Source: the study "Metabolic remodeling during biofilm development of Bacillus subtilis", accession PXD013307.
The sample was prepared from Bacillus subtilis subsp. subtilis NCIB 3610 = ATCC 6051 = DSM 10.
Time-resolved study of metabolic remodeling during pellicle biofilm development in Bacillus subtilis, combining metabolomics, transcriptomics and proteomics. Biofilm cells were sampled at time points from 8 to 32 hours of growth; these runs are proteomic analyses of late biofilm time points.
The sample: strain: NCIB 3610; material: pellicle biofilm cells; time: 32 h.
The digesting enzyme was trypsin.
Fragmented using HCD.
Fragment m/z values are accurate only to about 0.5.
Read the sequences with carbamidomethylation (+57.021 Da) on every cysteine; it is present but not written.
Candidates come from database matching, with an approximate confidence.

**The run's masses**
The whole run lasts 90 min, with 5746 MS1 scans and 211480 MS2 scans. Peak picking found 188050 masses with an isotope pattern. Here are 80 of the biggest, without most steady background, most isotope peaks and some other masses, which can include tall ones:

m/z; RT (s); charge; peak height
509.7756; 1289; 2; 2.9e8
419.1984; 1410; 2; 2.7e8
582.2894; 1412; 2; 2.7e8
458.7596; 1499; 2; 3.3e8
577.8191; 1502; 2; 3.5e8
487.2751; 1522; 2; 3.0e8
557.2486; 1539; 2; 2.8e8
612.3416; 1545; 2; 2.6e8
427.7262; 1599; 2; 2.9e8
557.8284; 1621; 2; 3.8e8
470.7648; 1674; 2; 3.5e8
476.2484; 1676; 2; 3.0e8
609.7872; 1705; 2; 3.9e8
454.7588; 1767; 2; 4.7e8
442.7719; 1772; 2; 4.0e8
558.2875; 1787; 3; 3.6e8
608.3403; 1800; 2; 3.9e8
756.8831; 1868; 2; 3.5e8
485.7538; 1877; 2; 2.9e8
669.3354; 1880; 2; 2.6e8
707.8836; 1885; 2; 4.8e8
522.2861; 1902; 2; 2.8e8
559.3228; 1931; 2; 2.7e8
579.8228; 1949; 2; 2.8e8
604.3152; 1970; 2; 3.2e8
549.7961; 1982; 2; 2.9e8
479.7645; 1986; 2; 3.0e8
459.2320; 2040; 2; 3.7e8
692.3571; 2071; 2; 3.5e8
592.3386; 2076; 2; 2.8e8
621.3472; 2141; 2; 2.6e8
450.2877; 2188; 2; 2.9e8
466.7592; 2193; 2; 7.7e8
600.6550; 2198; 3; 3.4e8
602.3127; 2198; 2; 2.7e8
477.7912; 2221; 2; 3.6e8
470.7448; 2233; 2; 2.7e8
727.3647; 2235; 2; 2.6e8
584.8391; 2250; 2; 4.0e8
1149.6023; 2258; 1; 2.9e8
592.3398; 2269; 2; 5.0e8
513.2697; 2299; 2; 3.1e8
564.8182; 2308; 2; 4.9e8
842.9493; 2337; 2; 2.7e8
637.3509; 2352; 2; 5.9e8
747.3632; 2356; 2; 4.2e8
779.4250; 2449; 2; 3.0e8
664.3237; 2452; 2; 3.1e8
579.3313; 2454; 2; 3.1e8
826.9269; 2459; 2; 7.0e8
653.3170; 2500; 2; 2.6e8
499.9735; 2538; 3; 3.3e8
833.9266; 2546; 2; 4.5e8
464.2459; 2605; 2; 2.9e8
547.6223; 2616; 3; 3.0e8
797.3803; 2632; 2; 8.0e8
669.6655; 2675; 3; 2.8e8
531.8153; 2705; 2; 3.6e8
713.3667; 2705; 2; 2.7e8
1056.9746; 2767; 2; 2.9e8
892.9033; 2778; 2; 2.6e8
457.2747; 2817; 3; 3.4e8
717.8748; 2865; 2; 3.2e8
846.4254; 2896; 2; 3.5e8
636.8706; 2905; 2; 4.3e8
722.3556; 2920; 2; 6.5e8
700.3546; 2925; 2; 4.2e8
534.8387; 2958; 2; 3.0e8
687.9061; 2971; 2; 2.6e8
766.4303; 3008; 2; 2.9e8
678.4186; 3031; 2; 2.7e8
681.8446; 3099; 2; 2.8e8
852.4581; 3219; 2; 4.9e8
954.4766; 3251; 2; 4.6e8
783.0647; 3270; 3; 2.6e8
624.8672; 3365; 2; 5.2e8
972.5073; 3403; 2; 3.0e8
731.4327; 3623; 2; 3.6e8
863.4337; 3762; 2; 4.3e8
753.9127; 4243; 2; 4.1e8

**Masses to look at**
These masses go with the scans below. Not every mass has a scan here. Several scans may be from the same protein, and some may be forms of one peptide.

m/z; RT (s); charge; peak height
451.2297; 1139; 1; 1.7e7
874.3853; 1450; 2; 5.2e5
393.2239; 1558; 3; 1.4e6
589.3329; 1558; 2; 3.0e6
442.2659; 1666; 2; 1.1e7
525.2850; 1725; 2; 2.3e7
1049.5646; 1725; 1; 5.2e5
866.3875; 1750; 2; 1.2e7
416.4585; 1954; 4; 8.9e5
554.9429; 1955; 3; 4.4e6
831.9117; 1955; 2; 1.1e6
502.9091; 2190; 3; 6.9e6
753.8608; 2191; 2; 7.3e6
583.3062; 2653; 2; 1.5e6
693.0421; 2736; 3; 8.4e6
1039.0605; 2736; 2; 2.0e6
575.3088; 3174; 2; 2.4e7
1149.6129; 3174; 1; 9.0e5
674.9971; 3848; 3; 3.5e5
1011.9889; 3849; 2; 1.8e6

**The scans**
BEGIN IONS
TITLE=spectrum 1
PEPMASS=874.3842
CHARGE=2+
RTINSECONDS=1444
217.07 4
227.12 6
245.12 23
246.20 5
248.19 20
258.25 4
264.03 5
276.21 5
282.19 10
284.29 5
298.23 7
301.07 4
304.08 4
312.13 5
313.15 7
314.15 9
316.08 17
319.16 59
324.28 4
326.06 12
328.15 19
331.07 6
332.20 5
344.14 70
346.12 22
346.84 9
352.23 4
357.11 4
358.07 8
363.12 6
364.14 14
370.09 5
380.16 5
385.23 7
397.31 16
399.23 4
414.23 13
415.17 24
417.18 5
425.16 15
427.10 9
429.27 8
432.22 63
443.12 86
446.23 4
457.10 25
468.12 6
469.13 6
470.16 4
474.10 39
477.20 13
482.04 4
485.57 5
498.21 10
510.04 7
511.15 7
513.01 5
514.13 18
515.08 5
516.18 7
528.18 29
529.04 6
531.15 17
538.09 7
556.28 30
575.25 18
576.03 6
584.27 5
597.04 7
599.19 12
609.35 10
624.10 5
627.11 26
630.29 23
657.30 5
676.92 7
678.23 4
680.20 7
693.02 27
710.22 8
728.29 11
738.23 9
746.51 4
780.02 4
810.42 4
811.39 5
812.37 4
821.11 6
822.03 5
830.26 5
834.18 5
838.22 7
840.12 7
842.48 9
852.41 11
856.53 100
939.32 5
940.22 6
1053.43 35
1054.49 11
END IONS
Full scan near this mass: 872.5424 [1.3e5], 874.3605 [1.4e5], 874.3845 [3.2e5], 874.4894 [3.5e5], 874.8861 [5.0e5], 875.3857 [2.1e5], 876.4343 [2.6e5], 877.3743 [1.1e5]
Peak annotations:
ion	m/z
y2 +TR	276.21
y4 +PT	474.10
y5 +T	575.25
y6 +Y	738.23
y7 +N	852.41
y8 +S	939.32
y9 +N	1053.43
y12^2 +PAY	693.02
b2 +ES	217.07
b3 +M(+15.99)	364.14
y4-NH3	457.10
b3-H2O	346.12
b4-H2O	443.12
b5-H2O	514.13
b5-H2O iso1	515.08
y9 iso1	1054.49
Proposed peptide: ESM(+15.99)PAYNSNYTPTTR
Confidence: near certain

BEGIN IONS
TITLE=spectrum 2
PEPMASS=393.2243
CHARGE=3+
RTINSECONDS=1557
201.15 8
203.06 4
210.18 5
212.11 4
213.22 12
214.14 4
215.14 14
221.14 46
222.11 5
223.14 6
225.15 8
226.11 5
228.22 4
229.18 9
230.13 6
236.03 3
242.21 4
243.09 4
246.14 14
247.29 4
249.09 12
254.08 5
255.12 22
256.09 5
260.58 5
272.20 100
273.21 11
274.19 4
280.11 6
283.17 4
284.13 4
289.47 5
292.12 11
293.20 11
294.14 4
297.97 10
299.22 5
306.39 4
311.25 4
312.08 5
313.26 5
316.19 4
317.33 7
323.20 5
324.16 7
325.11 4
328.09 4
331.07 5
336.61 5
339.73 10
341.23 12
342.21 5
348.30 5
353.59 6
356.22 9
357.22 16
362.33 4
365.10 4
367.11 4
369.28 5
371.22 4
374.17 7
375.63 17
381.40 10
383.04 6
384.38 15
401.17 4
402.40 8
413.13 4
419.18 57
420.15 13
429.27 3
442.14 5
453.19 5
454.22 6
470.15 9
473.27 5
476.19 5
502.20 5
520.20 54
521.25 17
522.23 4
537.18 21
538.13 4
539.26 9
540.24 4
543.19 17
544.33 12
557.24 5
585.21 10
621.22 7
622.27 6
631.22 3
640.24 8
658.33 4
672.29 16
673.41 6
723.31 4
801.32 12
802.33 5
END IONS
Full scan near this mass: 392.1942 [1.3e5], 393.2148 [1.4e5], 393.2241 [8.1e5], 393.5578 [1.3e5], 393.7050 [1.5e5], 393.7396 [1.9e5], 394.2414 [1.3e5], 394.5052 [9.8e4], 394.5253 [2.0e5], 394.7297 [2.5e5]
Peak annotations:
ion	m/z
y2 +PR	272.20
y3 +F	419.18
y4 +T	520.20
y5 +T	621.22
b2 +KI	242.21
b3 +V	341.23
b4 +E	470.15
b5 +S	557.24
b6 +T	658.33
y2-NH3	255.12
b5-H2O	539.26
y3 iso1	420.15
y4 iso1	521.25
Proposed peptide: KIVESTTFPR
Confidence: near certain

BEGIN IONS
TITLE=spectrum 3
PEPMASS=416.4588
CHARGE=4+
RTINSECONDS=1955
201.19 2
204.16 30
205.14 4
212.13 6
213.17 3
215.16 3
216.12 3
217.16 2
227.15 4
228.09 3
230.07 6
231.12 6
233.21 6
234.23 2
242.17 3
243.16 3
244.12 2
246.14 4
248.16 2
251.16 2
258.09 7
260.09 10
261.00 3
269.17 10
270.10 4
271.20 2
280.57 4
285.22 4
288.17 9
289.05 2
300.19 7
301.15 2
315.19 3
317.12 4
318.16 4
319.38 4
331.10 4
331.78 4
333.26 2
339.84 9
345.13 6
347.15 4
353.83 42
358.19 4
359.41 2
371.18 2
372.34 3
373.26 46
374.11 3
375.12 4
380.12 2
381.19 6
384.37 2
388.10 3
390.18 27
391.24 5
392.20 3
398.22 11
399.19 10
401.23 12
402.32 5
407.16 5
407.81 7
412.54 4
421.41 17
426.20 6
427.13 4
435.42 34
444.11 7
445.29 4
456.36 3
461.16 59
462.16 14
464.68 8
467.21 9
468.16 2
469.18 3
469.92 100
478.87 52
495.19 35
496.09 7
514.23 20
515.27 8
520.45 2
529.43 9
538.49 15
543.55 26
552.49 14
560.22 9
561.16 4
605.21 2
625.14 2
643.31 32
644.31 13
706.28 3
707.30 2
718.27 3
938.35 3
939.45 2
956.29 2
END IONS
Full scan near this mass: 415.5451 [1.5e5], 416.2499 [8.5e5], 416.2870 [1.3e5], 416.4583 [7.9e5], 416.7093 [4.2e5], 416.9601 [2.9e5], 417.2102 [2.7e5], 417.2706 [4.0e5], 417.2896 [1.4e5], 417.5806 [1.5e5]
Peak annotations:
ion	m/z
y2 +GK	204.16
y3 +W	390.18
y4 +A	461.16
y5 +V	560.22
b3 +RSN	358.19
b4 +H	495.19
b6 +PN	706.28
b6^2	353.83
b7^2 +Y	435.42
b8^2 +S	478.87
b9^2 +F	552.49
b8-H2O^2	469.92
a2	216.12
a4	467.21
y3 iso1	391.24
y4 iso1	462.16
b4 iso1	496.09
y5 iso1	561.16
Proposed peptide: RSNHPNYSFVAWGK
Confidence: near certain

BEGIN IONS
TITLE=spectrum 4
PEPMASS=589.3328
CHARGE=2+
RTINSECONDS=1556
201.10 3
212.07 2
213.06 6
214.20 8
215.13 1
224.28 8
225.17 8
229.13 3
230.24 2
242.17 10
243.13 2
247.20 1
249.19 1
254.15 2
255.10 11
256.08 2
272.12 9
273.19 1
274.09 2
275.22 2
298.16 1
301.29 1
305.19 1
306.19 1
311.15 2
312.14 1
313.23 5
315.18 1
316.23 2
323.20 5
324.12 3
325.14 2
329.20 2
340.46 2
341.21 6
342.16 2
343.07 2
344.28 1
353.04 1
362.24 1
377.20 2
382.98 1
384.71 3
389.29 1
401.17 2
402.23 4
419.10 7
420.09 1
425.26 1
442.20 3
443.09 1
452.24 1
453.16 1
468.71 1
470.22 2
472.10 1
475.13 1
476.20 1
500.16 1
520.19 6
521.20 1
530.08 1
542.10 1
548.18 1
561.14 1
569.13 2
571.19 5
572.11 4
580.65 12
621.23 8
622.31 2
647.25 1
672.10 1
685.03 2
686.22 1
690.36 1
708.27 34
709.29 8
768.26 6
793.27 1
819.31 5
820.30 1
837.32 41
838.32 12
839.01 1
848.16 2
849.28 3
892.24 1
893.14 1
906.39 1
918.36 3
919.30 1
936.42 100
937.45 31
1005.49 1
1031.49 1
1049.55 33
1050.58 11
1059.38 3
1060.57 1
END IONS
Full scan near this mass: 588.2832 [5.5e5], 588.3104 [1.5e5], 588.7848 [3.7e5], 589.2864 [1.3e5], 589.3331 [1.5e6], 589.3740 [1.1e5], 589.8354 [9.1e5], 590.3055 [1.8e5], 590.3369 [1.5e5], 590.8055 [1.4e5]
Same neutral mass as scan 2, in a different charge state and at about the same time. Shared peaks include that scan's b2, b3, b4, y2, y4 and y5.
Peak annotations:
ion	m/z
y2 +PR	272.12
y4 +TF	520.19
y5 +T	621.23
y6 +S	708.27
y7 +E	837.32
y8 +V	936.42
y9 +I	1049.55
b2 +KI	242.17
b3 +V	341.21
b4 +E	470.22
y2-NH3	255.10
y3-H2O	401.17
y3-NH3	402.23
y7-H2O	819.31
y8-H2O	918.36
b2-H2O	224.28
b3-H2O	323.20
a2	214.20
a3	313.23
a4	442.20
y4 iso1	521.20
y5 iso1	622.31
y6 iso1	709.29
y7 iso1	838.32
y8-H2O iso1	919.30
y8 iso1	937.45
y9 iso1	1050.58
Proposed peptide: KIVESTTFPR
Confidence: near certain

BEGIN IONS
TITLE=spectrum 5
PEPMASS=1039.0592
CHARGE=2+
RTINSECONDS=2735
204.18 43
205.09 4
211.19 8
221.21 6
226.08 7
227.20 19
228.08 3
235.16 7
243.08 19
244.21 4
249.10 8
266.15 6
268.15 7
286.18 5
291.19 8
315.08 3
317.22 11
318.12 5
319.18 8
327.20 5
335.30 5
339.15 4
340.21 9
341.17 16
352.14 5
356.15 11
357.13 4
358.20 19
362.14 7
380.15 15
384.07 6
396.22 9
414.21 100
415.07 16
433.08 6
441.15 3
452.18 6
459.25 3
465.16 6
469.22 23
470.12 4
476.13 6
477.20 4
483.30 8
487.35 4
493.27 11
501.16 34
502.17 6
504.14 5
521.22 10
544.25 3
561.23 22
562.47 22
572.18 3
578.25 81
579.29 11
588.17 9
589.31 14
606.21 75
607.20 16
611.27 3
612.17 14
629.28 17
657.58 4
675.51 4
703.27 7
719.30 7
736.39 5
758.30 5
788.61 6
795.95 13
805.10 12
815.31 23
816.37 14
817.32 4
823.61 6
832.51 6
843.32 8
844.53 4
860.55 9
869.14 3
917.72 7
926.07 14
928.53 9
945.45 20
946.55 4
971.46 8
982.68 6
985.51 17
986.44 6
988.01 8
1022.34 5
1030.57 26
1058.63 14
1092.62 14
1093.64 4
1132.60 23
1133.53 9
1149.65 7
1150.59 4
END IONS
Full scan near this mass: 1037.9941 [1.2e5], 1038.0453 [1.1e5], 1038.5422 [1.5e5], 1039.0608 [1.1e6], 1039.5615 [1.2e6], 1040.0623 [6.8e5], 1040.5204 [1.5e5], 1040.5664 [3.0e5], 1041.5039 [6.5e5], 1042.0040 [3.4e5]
Peak annotations:
ion	m/z
y2 +GK	204.18
y3 +L	317.22
y4 +P	414.21
y5 +S	501.16
y6 +Q	629.28
y7 +E	758.30
y8 +G	815.31
y10 +GL	985.51
y10^2	493.27
y11 +F	1132.60
y15^2	805.10
y17^2 +NQ	926.07
b2 +IL	227.20
b3 +N	341.17
b4 +Q	469.22
b5 +H	606.21
b6 +P	703.27
b8 +LE	945.45
b9 +F	1092.62
b10 +G	1149.65
y4-H2O	396.22
y5-H2O	483.30
y6-H2O	611.27
b4-NH3	452.18
b5-H2O	588.17
b5-NH3	589.31
a4	441.15
a5	578.25
y9 or b8-NH3	928.53
y4 iso1	415.07
b4 iso1	470.12
y5 iso1	502.17
b5 iso1	607.20
b8 iso1	946.55
y10 iso1	986.44
b9 iso1	1093.64
y11 iso1	1133.53
b10 iso1	1150.59
Proposed peptide: ILNQHPLEFGLGEQSPLGK
Confidence: near certain

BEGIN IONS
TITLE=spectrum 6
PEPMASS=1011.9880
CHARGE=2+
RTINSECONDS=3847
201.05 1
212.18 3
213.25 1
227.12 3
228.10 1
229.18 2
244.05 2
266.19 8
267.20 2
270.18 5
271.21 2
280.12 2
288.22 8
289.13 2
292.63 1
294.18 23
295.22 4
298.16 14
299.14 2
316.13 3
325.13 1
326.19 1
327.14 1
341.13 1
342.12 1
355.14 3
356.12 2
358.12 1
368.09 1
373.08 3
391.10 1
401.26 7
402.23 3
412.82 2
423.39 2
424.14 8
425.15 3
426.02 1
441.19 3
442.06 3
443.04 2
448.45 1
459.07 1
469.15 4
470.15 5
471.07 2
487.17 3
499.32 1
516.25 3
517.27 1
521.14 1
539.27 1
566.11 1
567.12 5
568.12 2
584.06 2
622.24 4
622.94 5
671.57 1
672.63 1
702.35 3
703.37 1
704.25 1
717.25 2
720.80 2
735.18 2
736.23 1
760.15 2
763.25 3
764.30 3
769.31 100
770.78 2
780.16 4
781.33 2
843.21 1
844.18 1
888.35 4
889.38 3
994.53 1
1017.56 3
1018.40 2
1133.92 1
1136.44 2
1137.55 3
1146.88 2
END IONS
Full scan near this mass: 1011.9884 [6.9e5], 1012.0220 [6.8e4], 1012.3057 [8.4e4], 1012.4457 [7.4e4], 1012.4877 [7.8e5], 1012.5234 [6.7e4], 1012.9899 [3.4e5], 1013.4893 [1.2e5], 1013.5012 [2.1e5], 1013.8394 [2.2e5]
Peak annotations:
ion	m/z
y2 +IR	288.22
y3 +I	401.26
y4 +D	516.25
y5 +W	702.35
y6 +W	888.35
y7 +E	1017.56
y9^2 +PE	622.24
y12^2 +PPV	769.31
b2 +EW	316.13
b3 +G	373.08
b4 +N	487.17
b5 +P	584.06
y2-H2O	270.18
b2-H2O	298.16
b3-H2O	355.14
b4-H2O	469.15
b4-NH3	470.15
b5-NH3	567.12
b7-NH3	763.25
y4 iso1	517.27
b5-NH3 iso1	568.12
y5 iso1	703.37
y7 iso1	1018.40
Proposed peptide: EWGNPPVPEEWWDIIR
Confidence: near certain

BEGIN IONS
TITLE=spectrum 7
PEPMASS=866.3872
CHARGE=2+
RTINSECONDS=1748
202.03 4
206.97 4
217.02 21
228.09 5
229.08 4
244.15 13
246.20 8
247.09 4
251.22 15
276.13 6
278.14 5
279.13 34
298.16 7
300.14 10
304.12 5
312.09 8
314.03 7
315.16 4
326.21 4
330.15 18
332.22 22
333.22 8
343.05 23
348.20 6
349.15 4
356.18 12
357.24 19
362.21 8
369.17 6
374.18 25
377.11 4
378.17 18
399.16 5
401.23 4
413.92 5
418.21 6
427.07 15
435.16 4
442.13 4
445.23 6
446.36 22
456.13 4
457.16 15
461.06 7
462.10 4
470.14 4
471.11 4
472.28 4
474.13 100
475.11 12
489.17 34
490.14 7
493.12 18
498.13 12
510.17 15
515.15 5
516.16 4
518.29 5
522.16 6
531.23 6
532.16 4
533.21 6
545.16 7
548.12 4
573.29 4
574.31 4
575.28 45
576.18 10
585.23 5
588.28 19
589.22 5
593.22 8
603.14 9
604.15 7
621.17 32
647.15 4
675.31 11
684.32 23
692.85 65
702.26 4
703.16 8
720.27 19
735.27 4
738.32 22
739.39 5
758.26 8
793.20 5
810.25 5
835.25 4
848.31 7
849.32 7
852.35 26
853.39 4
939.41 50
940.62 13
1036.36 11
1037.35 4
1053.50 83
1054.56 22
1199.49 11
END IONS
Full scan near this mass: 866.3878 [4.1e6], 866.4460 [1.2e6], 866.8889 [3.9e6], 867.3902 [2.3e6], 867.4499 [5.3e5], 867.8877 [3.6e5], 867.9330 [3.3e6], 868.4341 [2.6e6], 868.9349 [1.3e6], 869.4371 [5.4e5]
Compared with scan 1, the neutral mass is about 15.99 Da lighter. The peaks in common include that scan's y2, y4, y5, y6, y7, y8, y9 and y12^2. Moved by the same mass: that scan's b3 to 348.20.
Peak annotations:
ion	m/z
y2 +TR	276.13
y3 +T	377.11
y4 +P	474.13
y5 +T	575.28
y6 +Y	738.32
y7 +N	852.35
y8 +S	939.41
y8^2	470.14
y9 +N	1053.50
y12^2 +PAY	692.85
y13^2 +M	758.26
b2 +ES	217.02
b3 +M	348.20
b4 +P	445.23
b7 +AYN	793.20
y4-NH3	457.16
y6-H2O	720.27
y9-NH3	1036.36
y10-NH3	1199.49
b3-H2O	330.15
b4-H2O	427.07
b5-H2O	498.13
y4 iso1	475.11
y5 iso1	576.18
y6 iso1	739.39
y7 iso1	853.39
y9-NH3 iso1	1037.35
y9 iso1	1054.56
Proposed peptide: ESMPAYNSNYTPTTR
Confidence: near certain

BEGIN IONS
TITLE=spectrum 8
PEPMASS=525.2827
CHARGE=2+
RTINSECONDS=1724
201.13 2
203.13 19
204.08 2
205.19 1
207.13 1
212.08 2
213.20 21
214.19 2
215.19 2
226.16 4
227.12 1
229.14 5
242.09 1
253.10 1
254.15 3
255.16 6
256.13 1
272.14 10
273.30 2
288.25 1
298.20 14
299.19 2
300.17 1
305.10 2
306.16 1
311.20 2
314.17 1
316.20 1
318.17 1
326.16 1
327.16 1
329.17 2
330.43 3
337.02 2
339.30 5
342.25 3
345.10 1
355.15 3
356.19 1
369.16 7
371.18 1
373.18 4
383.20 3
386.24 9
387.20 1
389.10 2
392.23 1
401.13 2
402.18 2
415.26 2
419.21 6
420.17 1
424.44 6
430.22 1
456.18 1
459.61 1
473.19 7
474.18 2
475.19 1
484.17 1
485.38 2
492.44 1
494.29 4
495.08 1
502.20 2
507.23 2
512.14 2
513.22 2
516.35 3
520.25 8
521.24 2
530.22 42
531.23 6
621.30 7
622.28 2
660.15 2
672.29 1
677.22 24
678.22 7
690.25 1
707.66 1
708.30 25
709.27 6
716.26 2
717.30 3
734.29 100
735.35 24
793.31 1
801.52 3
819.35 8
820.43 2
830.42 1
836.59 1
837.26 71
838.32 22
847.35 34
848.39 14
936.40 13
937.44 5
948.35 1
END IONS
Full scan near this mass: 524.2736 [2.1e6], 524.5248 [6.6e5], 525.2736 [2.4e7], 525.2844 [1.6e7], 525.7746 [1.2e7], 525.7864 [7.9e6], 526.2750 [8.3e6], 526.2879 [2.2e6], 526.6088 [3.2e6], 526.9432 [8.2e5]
Relative to scan 4, this peptide measures about 128.10 Da lighter. The peaks in common include that scan's y2, y4, y5, y6, y7 and y8. Moved by the same mass: that scan's b3 to 213.20 (b2 here), b4 to 342.25 (b3 here).
Peak annotations:
ion	m/z
y2 +PR	272.14
y3 +F	419.21
y4 +T	520.25
y5 +T	621.30
y6 +S	708.30
y7 +E	837.26
y8 +V	936.40
b2 +IV	213.20
b3 +E	342.25
b5 +ST	530.22
y2-H2O	254.15
y2-NH3	255.16
y7-H2O	819.35
parent-H2O^2	516.35
y3 iso1	420.17
y4 iso1	521.24
b5 iso1	531.23
y5 iso1	622.28
y6 iso1	709.27
y7 iso1	838.32
y8 iso1	937.44
Proposed peptide: IVESTTFPR
Confidence: very likely

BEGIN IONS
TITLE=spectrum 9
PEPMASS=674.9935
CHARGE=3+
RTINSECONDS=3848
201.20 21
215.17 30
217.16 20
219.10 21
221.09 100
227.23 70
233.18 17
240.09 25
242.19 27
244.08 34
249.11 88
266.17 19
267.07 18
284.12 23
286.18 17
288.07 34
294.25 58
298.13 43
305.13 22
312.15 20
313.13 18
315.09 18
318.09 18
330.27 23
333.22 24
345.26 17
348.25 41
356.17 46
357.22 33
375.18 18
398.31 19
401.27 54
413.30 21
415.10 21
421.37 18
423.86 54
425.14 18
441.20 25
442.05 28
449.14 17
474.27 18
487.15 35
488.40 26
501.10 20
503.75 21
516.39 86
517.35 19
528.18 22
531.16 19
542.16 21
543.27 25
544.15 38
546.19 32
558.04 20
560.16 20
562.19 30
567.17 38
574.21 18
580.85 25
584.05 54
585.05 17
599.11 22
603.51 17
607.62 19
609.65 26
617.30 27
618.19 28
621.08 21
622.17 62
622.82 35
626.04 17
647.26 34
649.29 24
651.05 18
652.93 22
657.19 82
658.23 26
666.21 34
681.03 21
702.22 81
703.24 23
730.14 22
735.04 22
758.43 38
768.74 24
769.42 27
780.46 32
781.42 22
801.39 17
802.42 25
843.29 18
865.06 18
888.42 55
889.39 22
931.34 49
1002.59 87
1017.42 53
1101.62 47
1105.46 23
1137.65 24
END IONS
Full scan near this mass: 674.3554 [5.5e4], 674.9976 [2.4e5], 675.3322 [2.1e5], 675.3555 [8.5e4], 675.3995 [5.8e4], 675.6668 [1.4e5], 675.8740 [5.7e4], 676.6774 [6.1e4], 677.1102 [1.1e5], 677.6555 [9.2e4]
The same neutral mass as scan 6, at another charge and at about the same time. Shared peaks include that scan's b4, b5, y3, y4, y5, y6, y7 and y9^2.
Peak annotations:
ion	m/z
y3 +IIR	401.27
y4 +D	516.39
y5 +W	702.22
y6 +W	888.42
y7 +E	1017.42
y9^2 +PE	622.17
y12^2 +PPV	768.74
b4	487.15
b5 +P	584.05
b7 +PV	780.46
b9^2 +PE	503.75
y2 or a2	288.07
y4 iso1	517.35
b5 iso1	585.05
y5 iso1	703.24
y6 iso1	889.39
Proposed peptide: EWGNPPVPEEWWDIIR
Confidence: near certain

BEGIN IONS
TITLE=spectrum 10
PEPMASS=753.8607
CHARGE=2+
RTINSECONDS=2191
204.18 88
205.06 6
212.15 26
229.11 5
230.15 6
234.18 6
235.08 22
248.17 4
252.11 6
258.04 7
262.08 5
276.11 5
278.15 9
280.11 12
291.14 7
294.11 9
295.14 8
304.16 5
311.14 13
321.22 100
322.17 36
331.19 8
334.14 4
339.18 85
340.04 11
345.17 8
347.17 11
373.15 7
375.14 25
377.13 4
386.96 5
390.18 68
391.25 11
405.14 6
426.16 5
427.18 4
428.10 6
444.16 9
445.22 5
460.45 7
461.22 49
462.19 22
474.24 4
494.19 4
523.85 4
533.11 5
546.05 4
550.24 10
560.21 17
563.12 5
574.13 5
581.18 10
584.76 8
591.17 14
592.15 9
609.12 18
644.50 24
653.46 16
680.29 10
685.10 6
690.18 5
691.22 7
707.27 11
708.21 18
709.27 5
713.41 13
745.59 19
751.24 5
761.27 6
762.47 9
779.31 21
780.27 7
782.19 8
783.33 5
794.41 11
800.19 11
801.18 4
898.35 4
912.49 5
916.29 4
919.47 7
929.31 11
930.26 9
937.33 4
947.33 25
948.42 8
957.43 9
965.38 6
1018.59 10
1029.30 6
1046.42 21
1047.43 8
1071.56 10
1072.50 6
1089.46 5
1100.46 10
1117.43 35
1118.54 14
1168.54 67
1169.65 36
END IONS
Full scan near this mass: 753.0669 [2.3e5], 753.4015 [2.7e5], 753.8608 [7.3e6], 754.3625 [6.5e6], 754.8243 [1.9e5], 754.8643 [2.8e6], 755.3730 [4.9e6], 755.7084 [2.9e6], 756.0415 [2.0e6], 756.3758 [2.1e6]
Compared with scan 3, the neutral mass is about 156.10 Da lighter. Shared peaks include scan 3's y2, y3, y4 and y5. Shifted by that mass: scan 3's b4 to 339.18 (b3 here), b6 to 550.24 (b5 here).
Peak annotations:
ion	m/z
y2 +GK	204.18
y3 +W	390.18
y4 +A	461.22
y5 +V	560.21
y6 +F	707.27
y7 +S	794.41
y8 +Y	957.43
y9 +N	1071.56
y10 +P	1168.54
y10^2	584.76
y11^2 +H	653.46
b3 +SNH	339.18
b5 +PN	550.24
b6 +Y	713.41
b7 +S	800.19
b8 +F	947.33
b9 +V	1046.42
b10 +A	1117.43
y3-NH3	373.15
y4-NH3	444.16
b3-H2O	321.22
b5-NH3	533.11
b7-H2O	782.19
b8-H2O	929.31
b10-NH3	1100.46
a3	311.14
a10	1089.46
y3 iso1	391.25
b7 iso1	801.18
b8 iso1	948.42
b9 iso1	1047.43
y9 iso1	1072.50
b10 iso1	1118.54
y10 iso1	1169.65
Proposed peptide: SNHPNYSFVAWGK
Confidence: near certain

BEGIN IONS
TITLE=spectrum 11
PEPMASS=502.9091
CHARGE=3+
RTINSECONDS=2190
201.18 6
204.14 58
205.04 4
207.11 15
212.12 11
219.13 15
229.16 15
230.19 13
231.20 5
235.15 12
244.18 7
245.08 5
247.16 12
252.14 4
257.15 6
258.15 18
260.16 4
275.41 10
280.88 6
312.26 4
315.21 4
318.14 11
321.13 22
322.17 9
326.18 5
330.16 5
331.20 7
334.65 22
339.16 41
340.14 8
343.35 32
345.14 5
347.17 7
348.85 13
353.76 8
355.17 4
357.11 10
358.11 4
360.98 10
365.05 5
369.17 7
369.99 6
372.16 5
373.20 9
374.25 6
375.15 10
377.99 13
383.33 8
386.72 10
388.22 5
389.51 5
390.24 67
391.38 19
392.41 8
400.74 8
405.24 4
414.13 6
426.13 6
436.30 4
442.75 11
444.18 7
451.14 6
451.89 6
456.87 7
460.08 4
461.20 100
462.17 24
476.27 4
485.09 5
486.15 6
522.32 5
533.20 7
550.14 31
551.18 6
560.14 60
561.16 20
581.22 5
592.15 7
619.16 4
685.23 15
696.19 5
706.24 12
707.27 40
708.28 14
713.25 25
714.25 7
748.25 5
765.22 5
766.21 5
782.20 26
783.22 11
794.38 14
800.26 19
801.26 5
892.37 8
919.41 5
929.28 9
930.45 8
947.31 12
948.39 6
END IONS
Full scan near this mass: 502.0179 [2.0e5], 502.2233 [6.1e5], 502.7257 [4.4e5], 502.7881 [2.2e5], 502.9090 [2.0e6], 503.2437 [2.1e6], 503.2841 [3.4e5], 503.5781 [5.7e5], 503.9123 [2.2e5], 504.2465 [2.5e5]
The same neutral mass as scan 10, in a different charge state and at about the same time. The peaks in common include scan 10's b7, b8, y2, y3, y4, y5, y6 and y7.
Peak annotations:
ion	m/z
y2 +GK	204.14
y3 +W	390.24
y4 +A	461.20
y5 +V	560.14
y6 +F	707.27
y7 +S	794.38
b3 +SNH	339.16
b5 +PN	550.14
b6 +Y	713.25
b6^2	357.11
b7 +S	800.26
b8 +F	947.31
y3-H2O	372.16
y4-NH3	444.18
b3-H2O	321.13
b5-NH3	533.20
y3 iso1	391.38
y4 iso1	462.17
b5 iso1	551.18
y5 iso1	561.16
y6 iso1	708.28
b6 iso1	714.25
b7 iso1	801.26
b8 iso1	948.39
Proposed peptide: SNHPNYSFVAWGK
Confidence: near certain

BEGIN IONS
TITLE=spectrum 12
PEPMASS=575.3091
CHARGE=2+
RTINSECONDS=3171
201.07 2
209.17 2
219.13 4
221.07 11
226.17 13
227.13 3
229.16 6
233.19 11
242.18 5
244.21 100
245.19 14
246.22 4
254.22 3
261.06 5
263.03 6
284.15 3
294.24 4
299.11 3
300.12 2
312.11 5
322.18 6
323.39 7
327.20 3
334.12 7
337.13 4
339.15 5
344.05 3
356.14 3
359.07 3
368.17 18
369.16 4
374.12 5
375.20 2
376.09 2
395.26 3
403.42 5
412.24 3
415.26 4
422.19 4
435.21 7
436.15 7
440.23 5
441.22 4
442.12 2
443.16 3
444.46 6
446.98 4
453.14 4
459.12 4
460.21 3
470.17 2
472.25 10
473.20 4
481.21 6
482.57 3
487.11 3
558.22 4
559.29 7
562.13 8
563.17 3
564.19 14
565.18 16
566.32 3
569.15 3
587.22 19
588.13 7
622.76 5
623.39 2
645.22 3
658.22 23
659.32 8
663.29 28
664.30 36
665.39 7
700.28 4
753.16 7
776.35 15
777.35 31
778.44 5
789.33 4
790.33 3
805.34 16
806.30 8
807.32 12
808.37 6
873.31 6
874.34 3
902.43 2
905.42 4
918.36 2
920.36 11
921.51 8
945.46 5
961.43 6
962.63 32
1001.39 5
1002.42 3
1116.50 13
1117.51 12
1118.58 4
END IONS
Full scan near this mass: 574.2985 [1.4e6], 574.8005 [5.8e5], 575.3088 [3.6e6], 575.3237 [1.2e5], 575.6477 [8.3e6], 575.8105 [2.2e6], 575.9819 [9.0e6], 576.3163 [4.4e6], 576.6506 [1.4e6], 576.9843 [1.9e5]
Peak annotations:
ion	m/z
y2 +FR	322.18
y3 +L	435.21
y4 +E	564.19
y5 +V	663.29
y6 +I	776.35
y8 +GQ	961.43
b4	374.12
b5 +I	487.11
y8-H2O^2	472.25
b4-H2O	356.14
b5-NH3	470.17
b6-NH3	569.15
Proposed peptide: GMGQIVELFR
Confidence: very likely

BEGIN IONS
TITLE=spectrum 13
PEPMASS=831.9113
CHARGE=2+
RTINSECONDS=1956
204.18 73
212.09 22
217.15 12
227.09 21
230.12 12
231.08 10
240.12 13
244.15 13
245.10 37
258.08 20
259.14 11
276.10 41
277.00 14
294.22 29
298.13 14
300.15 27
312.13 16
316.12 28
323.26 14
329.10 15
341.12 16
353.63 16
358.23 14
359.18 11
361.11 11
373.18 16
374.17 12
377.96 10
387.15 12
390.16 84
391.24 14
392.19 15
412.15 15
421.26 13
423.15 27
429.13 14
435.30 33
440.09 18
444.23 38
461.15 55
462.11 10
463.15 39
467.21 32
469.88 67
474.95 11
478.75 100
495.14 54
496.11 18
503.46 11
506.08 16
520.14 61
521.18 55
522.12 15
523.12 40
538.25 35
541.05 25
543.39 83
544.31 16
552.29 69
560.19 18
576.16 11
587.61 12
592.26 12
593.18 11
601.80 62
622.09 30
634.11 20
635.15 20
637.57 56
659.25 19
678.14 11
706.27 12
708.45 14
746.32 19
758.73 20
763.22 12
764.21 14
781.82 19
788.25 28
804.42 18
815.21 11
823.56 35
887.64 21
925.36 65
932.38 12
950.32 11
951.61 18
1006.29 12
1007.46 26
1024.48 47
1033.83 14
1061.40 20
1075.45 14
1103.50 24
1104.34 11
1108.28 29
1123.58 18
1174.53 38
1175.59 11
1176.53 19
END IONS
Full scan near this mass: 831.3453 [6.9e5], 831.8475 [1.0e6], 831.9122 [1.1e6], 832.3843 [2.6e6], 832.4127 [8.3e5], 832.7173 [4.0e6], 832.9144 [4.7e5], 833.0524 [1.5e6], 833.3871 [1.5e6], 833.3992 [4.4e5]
The same neutral mass as scan 3, in a different charge state and at about the same time. Shared peaks include scan 3's b4, b6, b7^2, b9^2, y2, y3, y4 and y5.
Peak annotations:
ion	m/z
y2 +GK	204.18
y3 +W	390.16
y4 +A	461.15
y5 +V	560.19
b2 +RS	244.15
b3 +N	358.23
b4 +H	495.14
b5 +P	592.26
b6 +N	706.27
b7^2 +Y	435.30
b9 +SF	1103.50
b9^2	552.29
b10^2 +V	601.80
b2-NH3	227.09
b3-NH3	341.12
y3 iso1	391.24
y4 iso1	462.11
b4 iso1	496.11
b9 iso1	1104.34
Proposed peptide: RSNHPNYSFVAWGK
Confidence: near certain

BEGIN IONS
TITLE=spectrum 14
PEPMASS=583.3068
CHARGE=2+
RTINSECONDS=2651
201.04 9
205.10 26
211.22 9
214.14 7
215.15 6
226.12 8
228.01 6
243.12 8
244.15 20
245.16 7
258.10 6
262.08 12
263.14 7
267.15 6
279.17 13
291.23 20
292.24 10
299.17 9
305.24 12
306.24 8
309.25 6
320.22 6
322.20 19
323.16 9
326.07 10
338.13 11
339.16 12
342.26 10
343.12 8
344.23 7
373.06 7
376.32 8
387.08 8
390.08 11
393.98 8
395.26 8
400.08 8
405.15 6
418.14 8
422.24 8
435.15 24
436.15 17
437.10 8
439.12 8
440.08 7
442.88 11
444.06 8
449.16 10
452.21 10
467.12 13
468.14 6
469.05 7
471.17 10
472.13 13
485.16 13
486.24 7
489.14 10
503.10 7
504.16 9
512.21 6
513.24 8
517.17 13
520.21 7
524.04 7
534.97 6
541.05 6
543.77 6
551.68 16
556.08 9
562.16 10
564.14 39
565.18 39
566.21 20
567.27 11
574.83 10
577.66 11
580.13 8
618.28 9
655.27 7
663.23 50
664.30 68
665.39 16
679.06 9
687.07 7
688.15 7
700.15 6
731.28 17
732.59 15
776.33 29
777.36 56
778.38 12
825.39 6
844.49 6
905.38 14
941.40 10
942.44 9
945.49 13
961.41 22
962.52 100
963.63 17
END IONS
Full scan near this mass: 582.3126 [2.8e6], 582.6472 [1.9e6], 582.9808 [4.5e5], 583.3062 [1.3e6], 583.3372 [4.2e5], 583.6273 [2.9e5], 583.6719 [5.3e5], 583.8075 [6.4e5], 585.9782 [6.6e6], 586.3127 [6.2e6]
Against scan 12, this peptide measures about 16.00 Da heavier. Shared peaks include that scan's y2, y3, y4, y5, y6 and y8. Shifted by that mass: that scan's b4 to 390.08, b5 to 503.10.
Peak annotations:
ion	m/z
y2 +FR	322.20
y3 +L	435.15
y4 +E	564.14
y5 +V	663.23
y6 +I	776.33
y8 +GQ	961.41
b3 +GM(+15.99)G	262.08
b4 +Q	390.08
b5 +I	503.10
b7 +VE	731.28
y3-NH3	418.14
b4-NH3	373.06
b5-H2O	485.16
Proposed peptide: GM(+15.99)GQIVELFR
Confidence: near certain

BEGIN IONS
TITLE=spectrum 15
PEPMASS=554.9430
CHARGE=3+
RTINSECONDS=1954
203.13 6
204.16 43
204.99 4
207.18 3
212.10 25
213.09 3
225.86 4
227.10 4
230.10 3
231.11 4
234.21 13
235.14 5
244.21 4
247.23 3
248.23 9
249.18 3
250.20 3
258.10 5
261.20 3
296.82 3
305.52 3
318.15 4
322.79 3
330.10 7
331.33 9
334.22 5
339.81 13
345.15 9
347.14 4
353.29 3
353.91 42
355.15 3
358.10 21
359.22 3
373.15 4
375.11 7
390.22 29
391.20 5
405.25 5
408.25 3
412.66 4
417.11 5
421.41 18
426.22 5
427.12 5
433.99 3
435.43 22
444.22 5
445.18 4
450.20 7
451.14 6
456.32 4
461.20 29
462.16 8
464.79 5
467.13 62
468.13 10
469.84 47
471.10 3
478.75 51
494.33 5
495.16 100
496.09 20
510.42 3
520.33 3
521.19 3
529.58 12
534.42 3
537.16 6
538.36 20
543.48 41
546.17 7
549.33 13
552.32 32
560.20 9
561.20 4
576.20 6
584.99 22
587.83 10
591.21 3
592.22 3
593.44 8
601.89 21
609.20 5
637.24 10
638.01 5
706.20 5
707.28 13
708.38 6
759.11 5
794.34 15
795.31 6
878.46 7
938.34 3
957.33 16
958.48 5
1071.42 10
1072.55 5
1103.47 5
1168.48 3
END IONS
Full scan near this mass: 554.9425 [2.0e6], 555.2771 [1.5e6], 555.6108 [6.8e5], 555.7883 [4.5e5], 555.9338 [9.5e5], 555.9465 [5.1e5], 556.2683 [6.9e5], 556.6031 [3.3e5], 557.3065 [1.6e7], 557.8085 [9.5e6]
The same neutral mass as scan 13, at another charge and at about the same time. The peaks in common include scan 13's b7^2, b9, b9^2, b10^2, y2, y3, y4 and y5.
Peak annotations:
ion	m/z
y2 +GK	204.16
y3 +W	390.22
y4 +A	461.20
y5 +V	560.20
y6 +F	707.28
y7 +S	794.34
y8 +Y	957.33
y9 +N	1071.42
y10 +P	1168.48
y10^2	584.99
b2 +RS	244.21
b3 +N	358.10
b4 +H	495.16
b4^2	248.23
b5 +P	592.22
b6 +N	706.20
b7^2 +Y	435.43
b8^2 +S	478.75
b9 +F	1103.47
b9^2	552.32
b10^2 +V	601.89
b11^2 +A	637.24
y3-NH3	373.15
b8-H2O	938.34
b8-H2O^2	469.84
a3	330.10
a4	467.13
b3 iso1	359.22
y3 iso1	391.20
y4 iso1	462.16
b4 iso1	496.09
y5 iso1	561.20
y6 iso1	708.38
y7 iso1	795.31
y8 iso1	958.48
y9 iso1	1072.55
Proposed peptide: RSNHPNYSFVAWGK
Confidence: near certain

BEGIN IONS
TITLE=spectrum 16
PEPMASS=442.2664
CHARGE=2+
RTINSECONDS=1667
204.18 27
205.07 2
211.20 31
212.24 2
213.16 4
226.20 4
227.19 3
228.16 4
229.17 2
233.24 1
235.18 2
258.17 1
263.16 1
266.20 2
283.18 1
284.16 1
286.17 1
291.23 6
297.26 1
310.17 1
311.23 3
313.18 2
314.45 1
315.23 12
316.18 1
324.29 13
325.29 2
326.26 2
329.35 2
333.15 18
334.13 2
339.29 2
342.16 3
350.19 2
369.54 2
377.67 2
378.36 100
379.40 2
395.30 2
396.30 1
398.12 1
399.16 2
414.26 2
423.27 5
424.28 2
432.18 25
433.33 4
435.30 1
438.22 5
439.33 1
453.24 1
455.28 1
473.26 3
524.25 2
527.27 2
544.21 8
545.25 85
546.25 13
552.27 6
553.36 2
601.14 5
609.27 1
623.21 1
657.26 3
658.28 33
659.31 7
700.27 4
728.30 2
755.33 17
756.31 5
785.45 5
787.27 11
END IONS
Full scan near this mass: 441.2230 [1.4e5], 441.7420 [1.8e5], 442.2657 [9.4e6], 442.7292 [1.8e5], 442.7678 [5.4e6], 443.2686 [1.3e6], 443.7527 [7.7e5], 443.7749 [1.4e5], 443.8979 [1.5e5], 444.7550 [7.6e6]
Peak annotations:
ion	m/z
y2 +GK	204.18
y3 +E	333.15
y4 +V	432.18
y5 +I	545.25
y6 +I	658.28
y7 +P	755.33
y7^2	378.36
b3 +GAP	226.20
y3-H2O	315.23
a4	311.23
y5 iso1	546.25
y6 iso1	659.31
y7 iso1	756.31
Proposed peptide: GAPIIVEGK
Confidence: near certain

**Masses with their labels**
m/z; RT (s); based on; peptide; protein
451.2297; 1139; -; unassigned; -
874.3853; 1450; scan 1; ESM(+15.99)PAYNSNYTPTTR; yokD
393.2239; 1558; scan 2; KIVESTTFPR; yokD
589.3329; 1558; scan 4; KIVESTTFPR; yokD
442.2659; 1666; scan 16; GAPIIVEGK; yokD
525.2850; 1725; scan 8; IVESTTFPR; yokD
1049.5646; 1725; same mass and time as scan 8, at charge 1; IVESTTFPR; yokD
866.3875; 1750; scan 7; ESMPAYNSNYTPTTR; yokD
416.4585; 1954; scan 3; RSNHPNYSFVAWGK; yokD
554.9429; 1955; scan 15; RSNHPNYSFVAWGK; yokD
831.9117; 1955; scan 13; RSNHPNYSFVAWGK; yokD
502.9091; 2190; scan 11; SNHPNYSFVAWGK; yokD
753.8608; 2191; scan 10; SNHPNYSFVAWGK; yokD
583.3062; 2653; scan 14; GM(+15.99)GQIVELFR; yokD
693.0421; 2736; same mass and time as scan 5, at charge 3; ILNQHPLEFGLGEQSPLGK; yokD
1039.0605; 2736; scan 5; ILNQHPLEFGLGEQSPLGK; yokD
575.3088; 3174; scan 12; GMGQIVELFR; yokD
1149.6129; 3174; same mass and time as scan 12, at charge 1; GMGQIVELFR; yokD
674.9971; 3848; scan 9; EWGNPPVPEEWWDIIR; yokD
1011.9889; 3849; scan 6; EWGNPPVPEEWWDIIR; yokD

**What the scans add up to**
- Scans 1, 2, 3, 4, 5, 6, 7, 8, 9, 10, 11, 12, 13, 14, 15 and 16: 9 peptides of SPbeta prophage-derived aminoglycoside N(3')-acetyltransferase-like protein YokD (yokD, O32003). These scans cover residues 3-12, 79-119, 126-139, 144-162 and 199-207 of its 272 residues.